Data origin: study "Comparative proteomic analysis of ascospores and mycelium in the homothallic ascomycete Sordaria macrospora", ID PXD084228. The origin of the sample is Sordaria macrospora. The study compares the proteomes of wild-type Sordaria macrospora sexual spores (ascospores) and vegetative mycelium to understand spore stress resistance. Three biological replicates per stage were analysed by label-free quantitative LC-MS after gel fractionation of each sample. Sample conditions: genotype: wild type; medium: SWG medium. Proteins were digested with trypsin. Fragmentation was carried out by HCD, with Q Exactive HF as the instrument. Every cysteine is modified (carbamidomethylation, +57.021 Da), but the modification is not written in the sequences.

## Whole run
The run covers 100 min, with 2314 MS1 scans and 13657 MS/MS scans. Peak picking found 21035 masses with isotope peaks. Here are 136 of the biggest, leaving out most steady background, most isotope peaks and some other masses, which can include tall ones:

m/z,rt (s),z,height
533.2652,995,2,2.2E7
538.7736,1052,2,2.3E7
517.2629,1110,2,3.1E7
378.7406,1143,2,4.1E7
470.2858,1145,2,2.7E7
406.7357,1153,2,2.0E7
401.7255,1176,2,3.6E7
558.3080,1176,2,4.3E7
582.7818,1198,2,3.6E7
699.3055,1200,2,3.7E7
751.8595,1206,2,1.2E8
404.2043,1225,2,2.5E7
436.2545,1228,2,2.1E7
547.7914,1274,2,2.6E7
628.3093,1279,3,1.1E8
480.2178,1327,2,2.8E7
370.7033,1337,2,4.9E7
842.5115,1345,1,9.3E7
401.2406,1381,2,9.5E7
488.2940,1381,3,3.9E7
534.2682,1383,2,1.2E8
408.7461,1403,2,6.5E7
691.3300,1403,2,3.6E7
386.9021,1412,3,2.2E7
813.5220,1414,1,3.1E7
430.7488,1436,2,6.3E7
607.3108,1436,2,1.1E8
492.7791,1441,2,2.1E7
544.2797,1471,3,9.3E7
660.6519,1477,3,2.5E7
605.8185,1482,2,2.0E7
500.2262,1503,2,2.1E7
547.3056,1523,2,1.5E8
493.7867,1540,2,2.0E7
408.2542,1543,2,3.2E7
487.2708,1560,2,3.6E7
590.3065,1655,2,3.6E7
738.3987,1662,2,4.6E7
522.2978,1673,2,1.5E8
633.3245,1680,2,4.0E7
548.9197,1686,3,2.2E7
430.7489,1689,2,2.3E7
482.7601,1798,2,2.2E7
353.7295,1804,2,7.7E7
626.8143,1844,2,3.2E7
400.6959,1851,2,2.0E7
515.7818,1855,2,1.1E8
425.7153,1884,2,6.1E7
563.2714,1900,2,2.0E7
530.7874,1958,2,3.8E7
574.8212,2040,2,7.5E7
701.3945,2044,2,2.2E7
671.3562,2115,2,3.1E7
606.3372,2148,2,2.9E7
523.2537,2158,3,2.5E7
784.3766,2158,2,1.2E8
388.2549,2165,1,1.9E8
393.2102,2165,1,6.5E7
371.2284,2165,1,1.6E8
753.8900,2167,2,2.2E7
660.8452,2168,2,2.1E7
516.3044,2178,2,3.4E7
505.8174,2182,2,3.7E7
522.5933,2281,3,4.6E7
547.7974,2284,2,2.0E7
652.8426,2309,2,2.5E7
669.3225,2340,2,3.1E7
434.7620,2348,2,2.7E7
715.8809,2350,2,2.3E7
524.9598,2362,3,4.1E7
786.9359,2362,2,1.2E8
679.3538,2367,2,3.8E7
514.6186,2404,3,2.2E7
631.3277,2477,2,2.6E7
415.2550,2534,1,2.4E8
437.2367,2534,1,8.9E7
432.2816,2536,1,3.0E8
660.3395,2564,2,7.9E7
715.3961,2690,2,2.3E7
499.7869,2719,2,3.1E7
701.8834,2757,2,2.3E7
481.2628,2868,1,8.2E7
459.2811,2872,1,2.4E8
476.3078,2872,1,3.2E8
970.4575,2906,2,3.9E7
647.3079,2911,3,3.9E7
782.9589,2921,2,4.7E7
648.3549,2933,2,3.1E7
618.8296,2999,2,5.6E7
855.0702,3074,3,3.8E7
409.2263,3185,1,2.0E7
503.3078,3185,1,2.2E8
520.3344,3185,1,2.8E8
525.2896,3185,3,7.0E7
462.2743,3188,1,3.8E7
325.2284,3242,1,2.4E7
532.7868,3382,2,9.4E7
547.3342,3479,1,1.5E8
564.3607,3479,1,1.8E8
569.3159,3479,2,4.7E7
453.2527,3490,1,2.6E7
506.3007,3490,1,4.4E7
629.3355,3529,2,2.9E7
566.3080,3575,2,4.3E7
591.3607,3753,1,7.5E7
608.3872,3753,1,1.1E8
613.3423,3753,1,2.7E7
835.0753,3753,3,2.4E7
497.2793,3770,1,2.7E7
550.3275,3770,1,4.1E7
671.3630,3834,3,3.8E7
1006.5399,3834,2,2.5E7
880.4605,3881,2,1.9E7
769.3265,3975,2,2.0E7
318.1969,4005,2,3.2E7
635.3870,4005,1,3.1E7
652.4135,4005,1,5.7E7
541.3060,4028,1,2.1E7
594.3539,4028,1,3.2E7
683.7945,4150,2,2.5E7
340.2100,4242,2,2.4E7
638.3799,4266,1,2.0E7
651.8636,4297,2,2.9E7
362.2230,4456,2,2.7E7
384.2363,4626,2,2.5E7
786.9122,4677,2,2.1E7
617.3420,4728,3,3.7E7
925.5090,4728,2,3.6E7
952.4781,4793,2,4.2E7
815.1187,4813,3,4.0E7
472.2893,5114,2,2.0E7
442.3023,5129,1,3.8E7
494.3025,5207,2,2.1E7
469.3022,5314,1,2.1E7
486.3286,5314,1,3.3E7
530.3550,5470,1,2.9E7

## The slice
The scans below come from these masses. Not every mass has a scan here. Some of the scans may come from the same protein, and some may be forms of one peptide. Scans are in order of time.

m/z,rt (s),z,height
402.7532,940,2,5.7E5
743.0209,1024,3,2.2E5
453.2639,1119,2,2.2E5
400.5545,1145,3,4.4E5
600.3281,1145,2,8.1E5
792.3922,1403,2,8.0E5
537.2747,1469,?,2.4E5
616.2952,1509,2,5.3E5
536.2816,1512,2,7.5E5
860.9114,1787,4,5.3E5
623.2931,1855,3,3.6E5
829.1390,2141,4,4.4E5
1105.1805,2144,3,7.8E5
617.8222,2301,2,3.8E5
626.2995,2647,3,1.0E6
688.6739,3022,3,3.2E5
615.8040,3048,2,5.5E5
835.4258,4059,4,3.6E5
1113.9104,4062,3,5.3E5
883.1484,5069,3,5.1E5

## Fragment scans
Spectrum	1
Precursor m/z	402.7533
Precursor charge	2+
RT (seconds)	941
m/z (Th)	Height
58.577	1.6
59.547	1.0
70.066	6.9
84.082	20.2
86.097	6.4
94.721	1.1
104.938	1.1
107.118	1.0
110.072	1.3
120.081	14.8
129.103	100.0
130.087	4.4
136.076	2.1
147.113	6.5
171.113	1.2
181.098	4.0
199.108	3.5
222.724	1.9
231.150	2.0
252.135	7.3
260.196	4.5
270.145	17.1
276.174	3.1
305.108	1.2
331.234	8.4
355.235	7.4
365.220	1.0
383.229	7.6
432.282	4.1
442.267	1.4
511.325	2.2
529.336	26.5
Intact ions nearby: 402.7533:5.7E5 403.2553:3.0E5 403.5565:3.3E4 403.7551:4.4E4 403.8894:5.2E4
Peak labels:
* 147.113 = y(1) +K
* 260.196 = y(2) +L
* 331.234 = y(3) +A
* 432.282 = y(4) +T
* 529.336 = y(5) +P
* 276.174 = b(2) +FK
* 129.103 = y(1)-H2O
* 130.087 = y(1)-NH3
* 511.325 = y(5)-H2O
* 252.135 = int PTA-H2O
* 270.145 = int PTA
* 383.229 = int PTAL
* 70.066 = immonium P
* 84.082 = immonium K-NH3
* 86.097 = immonium L/I
* 120.081 = immonium F
Hits:
  FKPTALK (prob. 99%)

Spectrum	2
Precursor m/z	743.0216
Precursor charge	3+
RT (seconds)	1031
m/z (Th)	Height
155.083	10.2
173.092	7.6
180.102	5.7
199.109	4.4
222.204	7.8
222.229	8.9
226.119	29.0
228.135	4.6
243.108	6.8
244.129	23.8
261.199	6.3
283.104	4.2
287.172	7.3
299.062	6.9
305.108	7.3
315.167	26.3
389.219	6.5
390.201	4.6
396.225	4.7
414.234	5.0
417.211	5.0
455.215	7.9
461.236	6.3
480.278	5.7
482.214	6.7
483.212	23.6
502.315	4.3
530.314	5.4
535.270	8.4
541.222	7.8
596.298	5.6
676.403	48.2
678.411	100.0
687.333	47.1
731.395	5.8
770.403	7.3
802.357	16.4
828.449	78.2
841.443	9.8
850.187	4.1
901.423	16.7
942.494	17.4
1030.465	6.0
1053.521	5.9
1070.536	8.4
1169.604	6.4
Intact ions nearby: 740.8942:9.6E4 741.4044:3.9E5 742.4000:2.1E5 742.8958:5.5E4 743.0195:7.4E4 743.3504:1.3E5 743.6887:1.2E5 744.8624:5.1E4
Peak labels:
* 390.201 = y(3) +QDK
* 461.236 = y(4) +A
* 687.333 = y(6) +PE
* 802.357 = y(7) +D
* 901.423 = y(8) +V
* 1030.465 = y(9) +E
* 770.403 = b(7)
* 841.443 = b(8) +A
* 535.270 = b(10)²⁺ +NN
* 244.129 = y(2)-H2O
* 541.222 = int PEAQD
Hits:
  KLAEEQAANNQEVDPEAQDK (prob. 90%)

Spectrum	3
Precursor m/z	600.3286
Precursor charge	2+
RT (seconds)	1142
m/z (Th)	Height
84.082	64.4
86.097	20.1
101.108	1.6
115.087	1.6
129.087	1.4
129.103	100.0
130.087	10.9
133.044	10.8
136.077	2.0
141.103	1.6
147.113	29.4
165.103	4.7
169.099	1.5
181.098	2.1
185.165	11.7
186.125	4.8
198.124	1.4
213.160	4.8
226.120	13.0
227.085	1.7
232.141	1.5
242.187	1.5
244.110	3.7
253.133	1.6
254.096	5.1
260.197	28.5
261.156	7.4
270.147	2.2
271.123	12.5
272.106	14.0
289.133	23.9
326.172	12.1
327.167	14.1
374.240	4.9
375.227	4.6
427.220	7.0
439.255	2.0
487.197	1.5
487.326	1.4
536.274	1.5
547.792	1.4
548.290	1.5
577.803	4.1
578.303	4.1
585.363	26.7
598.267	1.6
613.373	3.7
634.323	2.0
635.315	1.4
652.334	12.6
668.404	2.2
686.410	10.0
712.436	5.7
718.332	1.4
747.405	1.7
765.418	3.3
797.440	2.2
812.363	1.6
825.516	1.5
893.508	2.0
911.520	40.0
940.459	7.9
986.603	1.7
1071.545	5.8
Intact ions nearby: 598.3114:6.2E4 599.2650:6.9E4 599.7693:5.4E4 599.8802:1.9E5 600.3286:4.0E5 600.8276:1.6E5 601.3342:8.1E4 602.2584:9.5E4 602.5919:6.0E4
Peak labels:
* 147.113 = y(1) +K
* 260.197 = y(2) +L
* 375.227 = y(3) +D
* 585.363 = y(5) +PL
* 686.410 = y(6) +T
* 911.520 = y(8) +PQ
* 1071.545 = y(9) +C
* 536.274 = y(9)²⁺
* 289.133 = b(2) +KC
* 940.459 = b(8)
* 129.103 = y(1)-H2O
* 130.087 = y(1)-NH3
* 242.187 = y(2)-H2O
* 668.404 = y(6)-H2O
* 797.440 = y(7)-NH3
* 893.508 = y(8)-H2O
* 271.123 = b(2)-H2O
* 272.106 = b(2)-NH3
* 598.267 = b(5)-NH3
* 101.108 = a(1)
* 198.124 = int PQ-CO
* 226.120 = int PQ
* 326.172 = int PLD
* 327.167 = int PQT
* 427.220 = int TPLD
* 439.255 = int PLDL
* 487.197 = int CPQT
* 652.334 = int PQTPLD
* 84.082 = immonium K-NH3
* 86.097 = immonium L/I
* 133.044 = immonium C(cam)
Hits:
  KCPQTPLDLK (prob. 99%)

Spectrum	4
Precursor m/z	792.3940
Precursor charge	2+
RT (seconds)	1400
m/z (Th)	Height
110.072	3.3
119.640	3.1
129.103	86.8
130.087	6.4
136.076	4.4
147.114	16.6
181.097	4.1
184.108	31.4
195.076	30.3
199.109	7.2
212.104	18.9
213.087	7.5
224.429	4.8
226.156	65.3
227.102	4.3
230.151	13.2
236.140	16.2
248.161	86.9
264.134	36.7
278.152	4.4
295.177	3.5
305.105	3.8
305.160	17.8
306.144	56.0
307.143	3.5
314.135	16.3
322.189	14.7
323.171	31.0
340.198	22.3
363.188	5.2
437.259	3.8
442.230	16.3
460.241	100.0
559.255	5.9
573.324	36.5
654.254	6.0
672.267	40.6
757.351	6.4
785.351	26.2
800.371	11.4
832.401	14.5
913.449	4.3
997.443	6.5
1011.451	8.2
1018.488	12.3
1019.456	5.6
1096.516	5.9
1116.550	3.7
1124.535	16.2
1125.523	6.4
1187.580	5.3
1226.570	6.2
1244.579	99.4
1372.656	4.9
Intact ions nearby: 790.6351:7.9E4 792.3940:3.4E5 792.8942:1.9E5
Peak labels:
* 147.114 = y(1) +K
* 248.161 = y(2) +T
* 363.188 = y(3) +D
* 460.241 = y(4) +P
* 573.324 = y(5) +I
* 832.401 = y(8) +GSD
* 1018.488 = y(9) +W
* 1244.579 = y(11) +PE
* 1372.656 = y(12) +K
* 212.104 = b(2) +NP
* 340.198 = b(3) +K
* 437.259 = b(4) +P
* 1011.451 = b(9)
* 1124.535 = b(10) +I
* 129.103 = y(1)-H2O
* 130.087 = y(1)-NH3
* 230.151 = y(2)-H2O
* 442.230 = y(4)-H2O
* 1226.570 = y(11)-H2O
* 195.076 = b(2)-NH3
* 322.189 = b(3)-H2O
* 323.171 = b(3)-NH3
* 184.108 = a(2)
* 199.109 = int PE-CO
* 213.087 = int PD
* 226.156 = int PK
* 227.102 = int PE
* 314.135 = int PDT
* 672.267 = int PEWGSD
Hits:
  NPKPEWGSDIPDTK (prob. 99%)

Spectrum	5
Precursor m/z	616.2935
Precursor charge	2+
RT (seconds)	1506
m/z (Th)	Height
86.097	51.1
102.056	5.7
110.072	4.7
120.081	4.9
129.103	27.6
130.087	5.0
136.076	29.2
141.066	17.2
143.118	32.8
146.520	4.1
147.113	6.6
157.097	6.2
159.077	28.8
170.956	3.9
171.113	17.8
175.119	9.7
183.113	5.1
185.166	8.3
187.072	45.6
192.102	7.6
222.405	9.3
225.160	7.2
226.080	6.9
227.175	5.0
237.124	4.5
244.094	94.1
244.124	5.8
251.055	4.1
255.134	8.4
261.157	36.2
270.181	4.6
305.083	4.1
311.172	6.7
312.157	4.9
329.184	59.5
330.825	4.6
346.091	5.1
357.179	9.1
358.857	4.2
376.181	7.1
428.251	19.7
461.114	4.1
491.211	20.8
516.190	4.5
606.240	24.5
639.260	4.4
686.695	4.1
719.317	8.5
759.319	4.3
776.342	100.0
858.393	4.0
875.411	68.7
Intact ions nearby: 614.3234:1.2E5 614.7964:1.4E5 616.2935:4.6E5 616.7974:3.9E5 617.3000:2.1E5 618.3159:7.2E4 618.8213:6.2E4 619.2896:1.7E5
Peak labels:
* 147.113 = y(1) +K
* 261.157 = y(2) +N
* 376.181 = y(3) +D
* 491.211 = y(4) +D
* 606.240 = y(5) +D
* 719.317 = y(6) +I
* 776.342 = y(7) +G
* 875.411 = y(8) +V
* 187.072 = b(2) +GE
* 244.094 = b(3) +G
* 357.179 = b(4) +L
* 129.103 = y(1)-H2O
* 130.087 = y(1)-NH3
* 759.319 = y(7)-NH3
* 858.393 = y(8)-NH3
* 226.080 = b(3)-H2O
* 159.077 = a(2)
* 329.184 = a(4)
* 143.118 = int GL-CO
* 157.097 = int VG
* 171.113 = int GL
* 270.181 = int GLV
* 346.091 = int DDD
* 86.097 = immonium L/I
* 102.056 = immonium E
Hits:
  GEGLVGIDDDNK (prob. 99%)

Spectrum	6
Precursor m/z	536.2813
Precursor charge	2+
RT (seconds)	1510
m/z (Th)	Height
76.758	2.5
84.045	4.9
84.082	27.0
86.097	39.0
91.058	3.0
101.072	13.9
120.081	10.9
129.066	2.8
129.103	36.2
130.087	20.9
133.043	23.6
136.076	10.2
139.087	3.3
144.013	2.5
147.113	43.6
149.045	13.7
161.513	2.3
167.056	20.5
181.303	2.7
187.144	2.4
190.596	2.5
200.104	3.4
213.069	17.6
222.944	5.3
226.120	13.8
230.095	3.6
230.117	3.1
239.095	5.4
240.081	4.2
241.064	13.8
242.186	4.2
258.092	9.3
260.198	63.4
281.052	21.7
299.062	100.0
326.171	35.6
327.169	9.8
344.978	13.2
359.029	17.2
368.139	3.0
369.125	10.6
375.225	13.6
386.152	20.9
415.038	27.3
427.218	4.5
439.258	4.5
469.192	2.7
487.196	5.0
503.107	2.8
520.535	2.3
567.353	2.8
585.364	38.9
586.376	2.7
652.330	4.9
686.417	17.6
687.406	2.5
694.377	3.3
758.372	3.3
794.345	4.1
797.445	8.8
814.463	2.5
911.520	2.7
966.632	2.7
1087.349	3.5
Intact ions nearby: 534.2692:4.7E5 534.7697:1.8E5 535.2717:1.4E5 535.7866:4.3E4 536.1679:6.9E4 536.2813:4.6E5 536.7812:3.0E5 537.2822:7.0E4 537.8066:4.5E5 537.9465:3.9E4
Compared with scan 3, the neutral mass is about 128.09 Da lighter. The peaks in common include scan 3's y(1), y(2), y(3), y(5), y(6) and y(8).
Peak labels:
* 147.113 = y(1) +K
* 260.198 = y(2) +L
* 375.225 = y(3) +D
* 585.364 = y(5) +PL
* 686.417 = y(6) +T
* 814.463 = y(7) +Q
* 911.520 = y(8) +P
* 258.092 = b(2) +CP
* 386.152 = b(3) +Q
* 487.196 = b(4) +T
* 129.103 = y(1)-H2O
* 130.087 = y(1)-NH3
* 242.186 = y(2)-H2O
* 567.353 = y(5)-H2O
* 797.445 = y(7)-NH3
* 240.081 = b(2)-H2O
* 368.139 = b(3)-H2O
* 369.125 = b(3)-NH3
* 469.192 = b(4)-H2O
* 794.345 = b(7)-H2O
* 133.043 = a(1)
* 230.095 = a(2)
* 226.120 = int PQ
* 326.171 = int PLD
* 327.169 = int PQT
* 427.218 = int TPLD
* 439.258 = int PLDL
* 652.330 = int PQTPLD
* 84.045 = immonium Q-NH3
* 84.082 = immonium K-NH3
* 86.097 = immonium L/I
* 101.072 = immonium Q
Hits:
  CPQTPLDLK (prob. 99%)

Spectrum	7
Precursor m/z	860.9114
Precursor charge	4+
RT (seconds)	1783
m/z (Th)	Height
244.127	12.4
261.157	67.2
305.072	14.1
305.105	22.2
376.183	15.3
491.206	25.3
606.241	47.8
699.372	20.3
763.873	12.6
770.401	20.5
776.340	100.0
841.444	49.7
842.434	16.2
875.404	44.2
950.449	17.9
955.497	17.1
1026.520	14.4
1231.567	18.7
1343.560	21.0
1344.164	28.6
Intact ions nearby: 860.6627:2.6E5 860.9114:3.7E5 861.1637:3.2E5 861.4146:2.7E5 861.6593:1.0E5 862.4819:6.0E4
Peak labels:
* 261.157 = y(2) +NK
* 376.183 = y(3) +D
* 491.206 = y(4) +D
* 606.241 = y(5) +D
* 776.340 = y(7) +GI
* 875.404 = y(8) +V
* 1231.567 = y(12)
* 950.449 = y(18)²⁺
* 699.372 = b(6)
* 770.401 = b(7) +A
* 841.444 = b(8) +A
* 955.497 = b(9) +N
* 244.127 = y(2)-NH3
Hits:
  KLAEEQAANNQEVDPEAQDKGEGLVGIDDDNK via the M+1 peak (prob. 80%)
  KLAEEQAANN(deam)QEVDPEAQDKGEGLVGIDDDNK (prob. 5%)
A deamidated peptide is hard to tell from a heavier isotope of the unmodified one.

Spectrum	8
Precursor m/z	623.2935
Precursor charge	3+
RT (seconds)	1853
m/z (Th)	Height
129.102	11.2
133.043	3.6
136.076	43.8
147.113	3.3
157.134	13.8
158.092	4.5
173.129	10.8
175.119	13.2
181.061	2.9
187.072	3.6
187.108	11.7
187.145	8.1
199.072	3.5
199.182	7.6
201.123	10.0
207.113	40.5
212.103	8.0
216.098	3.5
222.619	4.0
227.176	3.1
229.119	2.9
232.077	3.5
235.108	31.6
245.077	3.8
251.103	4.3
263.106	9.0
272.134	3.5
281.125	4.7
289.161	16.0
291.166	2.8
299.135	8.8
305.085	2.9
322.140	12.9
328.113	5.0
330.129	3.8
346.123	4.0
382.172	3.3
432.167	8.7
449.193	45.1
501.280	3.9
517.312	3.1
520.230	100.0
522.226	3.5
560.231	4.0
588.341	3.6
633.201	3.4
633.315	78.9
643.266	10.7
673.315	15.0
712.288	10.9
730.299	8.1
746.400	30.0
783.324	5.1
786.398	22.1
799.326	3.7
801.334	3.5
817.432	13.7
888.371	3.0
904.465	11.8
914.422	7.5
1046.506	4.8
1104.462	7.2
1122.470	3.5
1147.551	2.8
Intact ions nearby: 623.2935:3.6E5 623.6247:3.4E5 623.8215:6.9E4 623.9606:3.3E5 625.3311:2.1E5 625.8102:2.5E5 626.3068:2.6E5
Peak labels:
* 175.119 = y(1) +R
* 289.161 = y(3) +GG
* 449.193 = y(4) +C
* 520.230 = y(5) +A
* 633.315 = y(6) +L
* 746.400 = y(7) +L
* 817.432 = y(8) +A
* 904.465 = y(9) +S
* 1147.551 = y(12) +GGE
* 235.108 = b(2) +AY
* 322.140 = b(3) +S
* 1122.470 = b(13)
* 158.092 = y(1)-NH3
* 272.134 = y(3)-NH3
* 432.167 = y(4)-NH3
* 1104.462 = b(13)-H2O
* 207.113 = a(2)
* 187.072 = int GE
* 199.182 = int LL-CO
* 212.103 = int PGG
* 216.098 = int TGG
* 227.176 = int LL
* 232.077 = int AC
* 251.103 = int YS
* 299.135 = int SPGG
* 133.043 = immonium C(cam)
* 136.076 = immonium Y
Hits:
  AYSPGGSTGGESALLACGGR (prob. 99%)

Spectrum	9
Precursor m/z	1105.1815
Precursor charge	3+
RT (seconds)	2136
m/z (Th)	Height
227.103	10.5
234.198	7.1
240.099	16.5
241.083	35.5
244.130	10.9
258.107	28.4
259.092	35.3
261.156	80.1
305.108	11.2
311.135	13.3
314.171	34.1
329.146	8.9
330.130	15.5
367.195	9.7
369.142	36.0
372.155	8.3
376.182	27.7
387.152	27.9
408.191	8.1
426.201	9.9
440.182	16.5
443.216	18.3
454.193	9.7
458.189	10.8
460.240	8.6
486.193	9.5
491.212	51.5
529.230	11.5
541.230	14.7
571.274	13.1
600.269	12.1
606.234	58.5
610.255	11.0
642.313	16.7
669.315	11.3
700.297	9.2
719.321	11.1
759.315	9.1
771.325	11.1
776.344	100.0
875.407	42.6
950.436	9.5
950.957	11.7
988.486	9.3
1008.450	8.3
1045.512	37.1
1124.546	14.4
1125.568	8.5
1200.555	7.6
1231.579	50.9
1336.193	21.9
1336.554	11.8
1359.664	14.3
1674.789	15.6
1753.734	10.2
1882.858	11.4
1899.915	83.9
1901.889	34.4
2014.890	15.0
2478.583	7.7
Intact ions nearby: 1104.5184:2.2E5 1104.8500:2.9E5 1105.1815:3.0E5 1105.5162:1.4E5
Peak labels:
* 261.156 = y(2) +NK
* 376.182 = y(3) +D
* 491.212 = y(4) +D
* 606.234 = y(5) +D
* 719.321 = y(6) +I
* 776.344 = y(7) +G
* 875.407 = y(8) +V
* 988.486 = y(9) +L
* 1045.512 = y(10) +G
* 1231.579 = y(12) +GE
* 1359.664 = y(13) +K
* 1899.915 = y(18)
* 950.436 = y(18)²⁺
* 2014.890 = y(19) +D
* 314.171 = b(3) +LAE
* 443.216 = b(4) +E
* 571.274 = b(5) +Q
* 642.313 = b(6) +A
* 244.130 = y(2)-NH3
* 759.315 = y(7)-NH3
* 1882.858 = y(18)-NH3
* 227.103 = int PE
* 240.099 = int EQ-H2O
* 241.083 = int EE-H2O
* 258.107 = int EQ
* 259.092 = int EE
* 311.135 = int EQA-H2O
* 329.146 = int EQA
* 330.130 = int AEE
* 369.142 = int EEQ-H2O
* 387.152 = int EEQ
* 426.201 = int PEAQ
* 458.189 = int AEEQ
* 486.193 = int NNQE
* 669.315 = int PEAQDK
Hits:
  LAEEQAANNQEVDPEAQDKGEGLVGIDDDNK via the M+2 peak (prob. 65%)
  LAEEQAAN(deam)NQEVDPEAQDKGEGLVGIDDDNK via the M+1 peak (prob. 15%)
  LAEEQAANN(deam)QEVDPEAQDKGEGLVGIDDDNK via the M+1 peak (prob. 15%)
A deamidated peptide is hard to tell from a heavier isotope of the unmodified one.

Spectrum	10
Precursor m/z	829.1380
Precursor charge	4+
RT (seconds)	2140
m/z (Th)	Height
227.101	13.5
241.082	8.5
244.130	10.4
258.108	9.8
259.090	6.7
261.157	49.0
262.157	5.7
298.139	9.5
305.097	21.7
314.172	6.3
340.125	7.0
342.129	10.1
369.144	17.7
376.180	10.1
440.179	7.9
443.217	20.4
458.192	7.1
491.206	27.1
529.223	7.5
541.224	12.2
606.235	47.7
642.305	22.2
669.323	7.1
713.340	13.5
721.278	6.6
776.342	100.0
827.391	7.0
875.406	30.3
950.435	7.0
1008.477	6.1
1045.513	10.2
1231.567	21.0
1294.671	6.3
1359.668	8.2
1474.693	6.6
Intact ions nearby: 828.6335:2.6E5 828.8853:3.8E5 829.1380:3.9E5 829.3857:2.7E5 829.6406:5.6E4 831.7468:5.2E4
Peak labels:
* 261.157 = y(2) +NK
* 376.180 = y(3) +D
* 491.206 = y(4) +D
* 606.235 = y(5) +D
* 776.342 = y(7) +GI
* 875.406 = y(8) +V
* 1045.513 = y(10) +GL
* 1231.567 = y(12) +GE
* 1359.668 = y(13) +K
* 1474.693 = y(14) +D
* 950.435 = y(18)²⁺
* 314.172 = b(3) +LAE
* 443.217 = b(4) +E
* 642.305 = b(6) +QA
* 713.340 = b(7) +A
* 827.391 = b(8) +N
* 244.130 = y(2)-NH3
* 227.101 = int PE
* 241.082 = int EE-H2O
* 258.108 = int EQ
* 259.090 = int EE
* 298.139 = int PEA
* 342.129 = int DPE
* 541.224 = int PEAQD
Hits:
  LAEEQAANNQEVDPEAQDKGEGLVGIDDDNK via the M+2 peak (prob. 80%)
  LAEEQAANN(deam)QEVDPEAQDKGEGLVGIDDDNK via the M+1 peak (prob. 10%)
A deamidated peptide is hard to tell from a heavier isotope of the unmodified one.

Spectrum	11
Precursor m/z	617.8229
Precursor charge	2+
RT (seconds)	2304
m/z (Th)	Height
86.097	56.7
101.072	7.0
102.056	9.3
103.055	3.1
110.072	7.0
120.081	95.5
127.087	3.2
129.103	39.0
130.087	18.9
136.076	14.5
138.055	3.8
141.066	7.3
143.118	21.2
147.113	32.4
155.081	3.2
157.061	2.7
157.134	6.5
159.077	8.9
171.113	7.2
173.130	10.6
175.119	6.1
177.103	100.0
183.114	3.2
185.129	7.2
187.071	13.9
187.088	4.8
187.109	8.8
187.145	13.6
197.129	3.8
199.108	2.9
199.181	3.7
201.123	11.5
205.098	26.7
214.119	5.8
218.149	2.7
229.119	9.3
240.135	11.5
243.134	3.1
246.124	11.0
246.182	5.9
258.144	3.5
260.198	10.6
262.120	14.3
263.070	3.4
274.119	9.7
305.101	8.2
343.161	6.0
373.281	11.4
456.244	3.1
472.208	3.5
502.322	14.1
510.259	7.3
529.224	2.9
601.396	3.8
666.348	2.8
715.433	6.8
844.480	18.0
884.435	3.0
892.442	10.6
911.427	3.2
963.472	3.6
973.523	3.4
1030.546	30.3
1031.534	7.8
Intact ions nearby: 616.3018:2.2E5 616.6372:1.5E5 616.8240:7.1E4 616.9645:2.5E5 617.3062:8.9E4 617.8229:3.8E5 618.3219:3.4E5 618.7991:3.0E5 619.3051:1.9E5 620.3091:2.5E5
Peak labels:
* 147.113 = y(1) +K
* 260.198 = y(2) +I
* 373.281 = y(3) +L
* 502.322 = y(4) +E
* 601.396 = y(5) +V
* 715.433 = y(6) +N
* 844.480 = y(7) +E
* 973.523 = y(8) +E
* 1030.546 = y(9) +G
* 205.098 = b(2) +GF
* 262.120 = b(3) +G
* 129.103 = y(1)-H2O
* 130.087 = y(1)-NH3
* 187.088 = b(2)-H2O
* 177.103 = a(2)
* 159.077 = int GE-CO
* 187.071 = int GE
* 201.123 = int VE-CO
* 214.119 = int NV
* 229.119 = int VE
* 243.134 = int EL
* 343.161 = int ENV
* 456.244 = int NVEL
* 472.208 = int EENV
* 86.097 = immonium L/I
* 102.056 = immonium E
* 120.081 = immonium F
Hits:
  GFGEENVELIK (prob. 99%)

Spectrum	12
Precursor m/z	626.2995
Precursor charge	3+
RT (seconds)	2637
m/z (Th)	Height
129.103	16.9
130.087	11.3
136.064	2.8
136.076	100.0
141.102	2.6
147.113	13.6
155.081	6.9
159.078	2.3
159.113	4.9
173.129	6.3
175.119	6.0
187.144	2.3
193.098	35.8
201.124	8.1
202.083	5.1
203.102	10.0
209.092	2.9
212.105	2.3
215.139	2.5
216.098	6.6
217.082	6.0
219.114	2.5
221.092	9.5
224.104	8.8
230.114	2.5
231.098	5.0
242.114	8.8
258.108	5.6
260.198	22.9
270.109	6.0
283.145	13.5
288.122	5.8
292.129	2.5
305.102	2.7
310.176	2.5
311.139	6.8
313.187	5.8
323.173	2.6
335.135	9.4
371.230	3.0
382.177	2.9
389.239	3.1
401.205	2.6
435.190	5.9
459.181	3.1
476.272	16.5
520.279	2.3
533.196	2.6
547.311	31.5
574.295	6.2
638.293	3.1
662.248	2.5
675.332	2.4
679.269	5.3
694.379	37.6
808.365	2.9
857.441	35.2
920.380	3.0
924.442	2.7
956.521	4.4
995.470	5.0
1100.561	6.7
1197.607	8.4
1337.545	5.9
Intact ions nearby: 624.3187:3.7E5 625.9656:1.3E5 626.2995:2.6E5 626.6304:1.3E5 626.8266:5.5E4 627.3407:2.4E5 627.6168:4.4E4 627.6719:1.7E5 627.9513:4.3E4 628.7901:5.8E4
Peak labels:
* 147.113 = y(1) +K
* 260.198 = y(2) +L
* 389.239 = y(3) +E
* 476.272 = y(4) +S
* 547.311 = y(5) +A
* 694.379 = y(6) +F
* 857.441 = y(7) +Y
* 956.521 = y(8) +V
* 1100.561 = y(10) +GS
* 1197.607 = y(11) +P
* 221.092 = b(2) +GY
* 335.135 = b(3) +N
* 679.269 = b(6) +SQE
* 920.380 = b(9) +PGS
* 129.103 = y(1)-H2O
* 130.087 = y(1)-NH3
* 371.230 = y(3)-H2O
* 533.196 = b(5)-NH3
* 662.248 = b(6)-NH3
* 193.098 = a(2)
* 155.081 = int PG
* 159.078 = int AS
* 202.083 = int NS
* 216.098 = int SQ
* 217.082 = int SE
* 219.114 = int FA
* 224.104 = int PGS-H2O
* 230.114 = int QE-CO
* 242.114 = int PGS
* 258.108 = int QE
* 270.109 = int ASE-H2O
* 283.145 = int YF-CO
* 288.122 = int ASE
* 311.139 = int YF
* 382.177 = int YFA
* 401.205 = int ASEL
* 435.190 = int FASE
* 459.181 = int NSQE
* 136.076 = immonium Y
Hits:
  GYNSQEPGSVYFASELK via the M+1 peak (prob. 99%)

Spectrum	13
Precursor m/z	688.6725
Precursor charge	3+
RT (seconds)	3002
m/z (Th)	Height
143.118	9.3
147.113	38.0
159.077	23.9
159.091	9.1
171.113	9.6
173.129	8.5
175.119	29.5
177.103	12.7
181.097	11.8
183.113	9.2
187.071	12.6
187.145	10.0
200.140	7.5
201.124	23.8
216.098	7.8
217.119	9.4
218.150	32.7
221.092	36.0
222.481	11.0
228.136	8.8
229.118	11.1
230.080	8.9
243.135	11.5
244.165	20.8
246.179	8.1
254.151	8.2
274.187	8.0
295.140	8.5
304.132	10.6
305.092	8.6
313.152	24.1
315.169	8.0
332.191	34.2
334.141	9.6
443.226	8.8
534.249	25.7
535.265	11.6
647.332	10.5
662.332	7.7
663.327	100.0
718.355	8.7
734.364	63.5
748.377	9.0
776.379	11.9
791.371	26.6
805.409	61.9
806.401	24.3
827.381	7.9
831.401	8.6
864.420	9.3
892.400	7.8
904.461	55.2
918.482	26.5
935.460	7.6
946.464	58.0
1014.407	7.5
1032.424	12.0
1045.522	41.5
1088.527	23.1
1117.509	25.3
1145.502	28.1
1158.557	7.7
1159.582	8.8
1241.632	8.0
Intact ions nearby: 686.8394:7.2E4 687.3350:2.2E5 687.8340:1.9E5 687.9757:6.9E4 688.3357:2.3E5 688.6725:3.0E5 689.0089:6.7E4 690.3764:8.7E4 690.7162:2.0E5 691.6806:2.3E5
Peak labels:
* 175.119 = y(1) +R
* 274.187 = y(2) +V
* 892.400 = y(7)
* 1088.527 = y(9) +PV
* 334.141 = b(3) +GFE
* 177.103 = a(2)
Hits:
  GFEVVLGDGTPVYCSAHVR via the M+1 peak (prob. 40%)

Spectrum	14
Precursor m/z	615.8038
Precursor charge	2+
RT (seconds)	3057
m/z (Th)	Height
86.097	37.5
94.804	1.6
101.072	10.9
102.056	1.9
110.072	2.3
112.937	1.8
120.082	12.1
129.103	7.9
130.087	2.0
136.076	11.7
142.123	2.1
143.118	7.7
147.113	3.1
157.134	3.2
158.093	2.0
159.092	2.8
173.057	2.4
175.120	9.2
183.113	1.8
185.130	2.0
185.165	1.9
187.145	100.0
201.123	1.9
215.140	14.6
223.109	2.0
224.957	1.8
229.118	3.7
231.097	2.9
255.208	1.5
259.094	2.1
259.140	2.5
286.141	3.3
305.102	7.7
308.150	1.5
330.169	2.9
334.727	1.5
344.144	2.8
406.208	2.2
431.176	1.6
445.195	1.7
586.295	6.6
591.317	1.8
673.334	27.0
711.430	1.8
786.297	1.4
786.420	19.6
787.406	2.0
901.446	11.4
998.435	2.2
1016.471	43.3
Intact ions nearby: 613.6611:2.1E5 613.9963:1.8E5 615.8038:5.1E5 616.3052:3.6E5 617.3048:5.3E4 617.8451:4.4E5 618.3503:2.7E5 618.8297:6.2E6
Peak labels:
* 175.120 = y(1) +R
* 586.295 = y(4) +YFT
* 673.334 = y(5) +S
* 786.420 = y(6) +L
* 901.446 = y(7) +D
* 1016.471 = y(8) +D
* 215.140 = b(2) +TL
* 330.169 = b(3) +D
* 445.195 = b(4) +D
* 158.093 = y(1)-NH3
* 259.140 = y(2)-NH3
* 406.208 = y(3)-NH3
* 187.145 = a(2)
* 183.113 = int LS-H2O
* 201.123 = int LS
* 229.118 = int LD
* 344.144 = int LDD
* 86.097 = immonium L/I
* 120.082 = immonium F
* 136.076 = immonium Y
Hits:
  TLDDLSYFTR (prob. 99%)

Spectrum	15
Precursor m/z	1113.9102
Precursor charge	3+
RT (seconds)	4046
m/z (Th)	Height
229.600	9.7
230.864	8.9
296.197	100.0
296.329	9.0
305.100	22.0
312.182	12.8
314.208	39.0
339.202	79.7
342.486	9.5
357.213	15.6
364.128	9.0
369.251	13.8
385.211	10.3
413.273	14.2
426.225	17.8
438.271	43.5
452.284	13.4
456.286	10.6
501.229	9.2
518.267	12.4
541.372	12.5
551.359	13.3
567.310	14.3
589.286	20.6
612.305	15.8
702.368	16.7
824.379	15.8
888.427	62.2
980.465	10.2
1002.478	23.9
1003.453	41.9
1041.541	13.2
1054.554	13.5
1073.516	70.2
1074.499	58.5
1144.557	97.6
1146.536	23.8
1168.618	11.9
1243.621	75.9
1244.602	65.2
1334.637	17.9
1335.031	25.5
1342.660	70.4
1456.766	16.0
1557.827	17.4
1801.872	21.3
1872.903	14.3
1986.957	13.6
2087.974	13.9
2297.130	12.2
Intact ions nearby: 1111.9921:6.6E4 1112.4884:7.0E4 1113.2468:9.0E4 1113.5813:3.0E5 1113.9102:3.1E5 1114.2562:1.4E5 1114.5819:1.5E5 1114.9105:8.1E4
Peak labels:
* 312.182 = y(2) +HR
* 426.225 = y(3) +N
* 589.286 = y(4) +Y
* 702.368 = y(5) +I
* 888.427 = y(7) +GE
* 1003.453 = y(8) +N(deam)
* 1074.499 = y(9) +A
* 1244.602 = y(11) +VA
* 1456.766 = y(13) +IV
* 1557.827 = y(14) +T
* 1801.872 = y(16) +DE
* 1872.903 = y(17) +A
* 1986.957 = y(18) +N
* 2087.974 = y(19) +T
* 314.208 = b(3) +LSI
* 413.273 = b(4) +V
* 1041.541 = b(11)
* 296.197 = b(3)-H2O
* 452.284 = b(5)-H2O
* 551.359 = b(6)-H2O
* 339.202 = int QPL
* 357.213 = int SIVG
* 369.251 = int IVGV
* 385.211 = int VGVE
Hits:
  LSIVGVESGAQPLTNADETIVVAAN(deam)GEIYNHR via the M+1 peak (prob. 80%)
  LSIVGVESGAQPLTNADETIVVAANGEIYNHR via the M+2 peak (prob. 5%)
A deamidated peptide is hard to tell from a heavier isotope of the unmodified one.

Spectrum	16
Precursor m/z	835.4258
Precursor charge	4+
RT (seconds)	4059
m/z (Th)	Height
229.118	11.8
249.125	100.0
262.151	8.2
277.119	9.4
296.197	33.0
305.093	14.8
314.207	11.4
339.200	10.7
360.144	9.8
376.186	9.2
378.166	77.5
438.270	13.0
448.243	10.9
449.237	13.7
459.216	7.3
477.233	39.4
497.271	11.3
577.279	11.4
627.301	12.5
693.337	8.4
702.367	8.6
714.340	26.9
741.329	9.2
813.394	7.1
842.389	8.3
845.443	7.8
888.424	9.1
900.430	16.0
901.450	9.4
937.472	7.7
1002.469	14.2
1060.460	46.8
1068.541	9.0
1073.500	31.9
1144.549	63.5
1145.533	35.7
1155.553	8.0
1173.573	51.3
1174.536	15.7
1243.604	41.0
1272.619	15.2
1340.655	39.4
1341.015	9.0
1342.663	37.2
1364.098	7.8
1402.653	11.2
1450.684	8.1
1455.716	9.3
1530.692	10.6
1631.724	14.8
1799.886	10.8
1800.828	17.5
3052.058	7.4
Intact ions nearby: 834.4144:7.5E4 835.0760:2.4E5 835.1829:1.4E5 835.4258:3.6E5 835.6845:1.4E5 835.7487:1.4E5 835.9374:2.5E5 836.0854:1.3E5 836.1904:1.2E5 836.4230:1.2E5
Peak labels:
* 702.367 = y(5)
* 888.424 = y(7) +GE
* 1002.469 = y(8) +N
* 1073.500 = y(9) +A
* 1144.549 = y(10) +A
* 1243.604 = y(11) +V
* 1342.663 = y(12) +V
* 314.207 = b(3) +LSI
* 813.394 = y(6)-H2O
* 296.197 = b(3)-H2O
* 339.200 = int QPL
Hits:
  LSIVGVESGAQPLTN(deam)ADETIVVAANGEIYNHR (prob. 50%)
  LSIVGVESGAQPLTNADETIVVAANGEIYNHR via the M+1 peak (prob. 20%)
  LSIVGVESGAQ(deam)PLTNADETIVVAANGEIYNHR (prob. 15%)
A deamidated peptide is hard to tell from a heavier isotope of the unmodified one.

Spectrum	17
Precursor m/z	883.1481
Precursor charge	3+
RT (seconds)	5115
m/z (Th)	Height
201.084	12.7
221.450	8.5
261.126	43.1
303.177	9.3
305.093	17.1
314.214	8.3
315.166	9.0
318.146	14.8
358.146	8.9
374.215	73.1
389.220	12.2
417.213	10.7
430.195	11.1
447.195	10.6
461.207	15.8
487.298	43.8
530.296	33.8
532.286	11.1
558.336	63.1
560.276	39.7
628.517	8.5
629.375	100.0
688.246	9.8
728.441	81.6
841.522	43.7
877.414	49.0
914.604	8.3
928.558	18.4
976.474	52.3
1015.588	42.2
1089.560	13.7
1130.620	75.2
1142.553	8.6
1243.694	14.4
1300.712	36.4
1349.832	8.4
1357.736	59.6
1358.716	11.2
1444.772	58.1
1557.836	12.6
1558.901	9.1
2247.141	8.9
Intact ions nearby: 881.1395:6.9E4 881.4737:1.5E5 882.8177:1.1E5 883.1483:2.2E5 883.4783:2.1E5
Peak labels:
* 303.177 = y(2) +QR
* 374.215 = y(3) +A
* 487.298 = y(4) +I
* 558.336 = y(5) +A
* 629.375 = y(6) +A
* 728.441 = y(7) +V
* 841.522 = y(8) +L
* 928.558 = y(9) +S
* 1015.588 = y(10) +S
* 1130.620 = y(11) +D
* 1243.694 = y(12) +L
* 1300.712 = y(13) +G
* 1357.736 = y(14) +G
* 1444.772 = y(15) +S
* 1557.836 = y(16) +L
* 261.126 = b(2) +LM(ox)
* 461.207 = b(4) +AE
* 560.276 = b(5) +V
* 877.414 = b(8) +PYG
* 976.474 = b(9) +V
* 1089.560 = b(10) +L
* 315.166 = int LSGG
* 318.146 = int PYG
* 417.213 = int VPYG
* 530.296 = int PYGVL
Hits:
  LM(ox)AEVPYGVLLSGGLDSSLVAAIAQR via the M+1 peak (prob. 99%)

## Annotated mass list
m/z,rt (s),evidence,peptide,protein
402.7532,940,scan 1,FKPTALK,asparagine synthase (glutamine-hydrolyzing) (A0A8S8ZE15)
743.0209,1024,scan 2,KLAEEQAANNQEVDPEAQDK,asparagine synthase (glutamine-hydrolyzing) (A0A8S8ZE15)
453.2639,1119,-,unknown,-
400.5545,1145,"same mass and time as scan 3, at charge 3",KCPQTPLDLK,asparagine synthase (glutamine-hydrolyzing) (A0A8S8ZE15)
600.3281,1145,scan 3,KCPQTPLDLK,asparagine synthase (glutamine-hydrolyzing) (A0A8S8ZE15)
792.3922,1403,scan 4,NPKPEWGSDIPDTK,asparagine synthase (glutamine-hydrolyzing) (A0A8S8ZE15)
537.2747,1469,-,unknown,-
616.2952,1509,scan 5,GEGLVGIDDDNK,asparagine synthase (glutamine-hydrolyzing) (A0A8S8ZE15)
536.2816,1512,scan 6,CPQTPLDLK,asparagine synthase (glutamine-hydrolyzing) (A0A8S8ZE15)
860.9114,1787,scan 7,KLAEEQAANNQEVDPEAQDKGEGLVGIDDDNK via the M+1 peak (uncertain),asparagine synthase (glutamine-hydrolyzing) (A0A8S8ZE15)
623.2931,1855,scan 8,AYSPGGSTGGESALLACGGR,amidase (A0A8S8ZWM5)
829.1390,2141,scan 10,LAEEQAANNQEVDPEAQDKGEGLVGIDDDNK via the M+2 peak (uncertain),asparagine synthase (glutamine-hydrolyzing) (A0A8S8ZE15)
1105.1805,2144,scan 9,LAEEQAANNQEVDPEAQDKGEGLVGIDDDNK via the M+2 peak (uncertain),asparagine synthase (glutamine-hydrolyzing) (A0A8S8ZE15)
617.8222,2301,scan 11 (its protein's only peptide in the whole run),GFGEENVELIK,FAD-binding PCMH-type domain-containing protein (A0A8S8ZRG8) (rests on one peptide)
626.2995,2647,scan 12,GYNSQEPGSVYFASELK via the M+1 peak,asparagine synthase (glutamine-hydrolyzing) (A0A8S8ZE15)
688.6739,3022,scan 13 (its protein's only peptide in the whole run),GFEVVLGDGTPVYCSAHVR via the M+1 peak (only a guess),"FAD-binding PCMH-type domain-containing protein (A0A8S8ZRG8), if the peptide is right (rests on one peptide)"
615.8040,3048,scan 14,TLDDLSYFTR,amidase (A0A8S8ZWM5)
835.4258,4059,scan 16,LSIVGVESGAQPLTN(deam)ADETIVVAANGEIYNHR (uncertain),asparagine synthase (glutamine-hydrolyzing) (A0A8S8ZE15)
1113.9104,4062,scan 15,LSIVGVESGAQPLTNADETIVVAAN(deam)GEIYNHR via the M+1 peak (uncertain),asparagine synthase (glutamine-hydrolyzing) (A0A8S8ZE15)
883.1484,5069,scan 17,LM(ox)AEVPYGVLLSGGLDSSLVAAIAQR via the M+1 peak,asparagine synthase (glutamine-hydrolyzing) (A0A8S8ZE15)

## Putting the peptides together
- Scans 1, 2, 3, 4, 5, 6, 7, 9, 10, 12, 15, 16 and 17: 11 peptides of asparagine synthase (glutamine-hydrolyzing) (SMACR_05583, A0A8S8ZE15). These scans cover residues 16-22, 50-81, 148-164, 202-211, 225-250, 257-288 and 517-530 of its 581 residues.
- Scans 8 and 14: 2 peptides of amidase (SMACR_01628, A0A8S8ZWM5). These scans cover residues 186-205 and 260-269 of its 573 residues.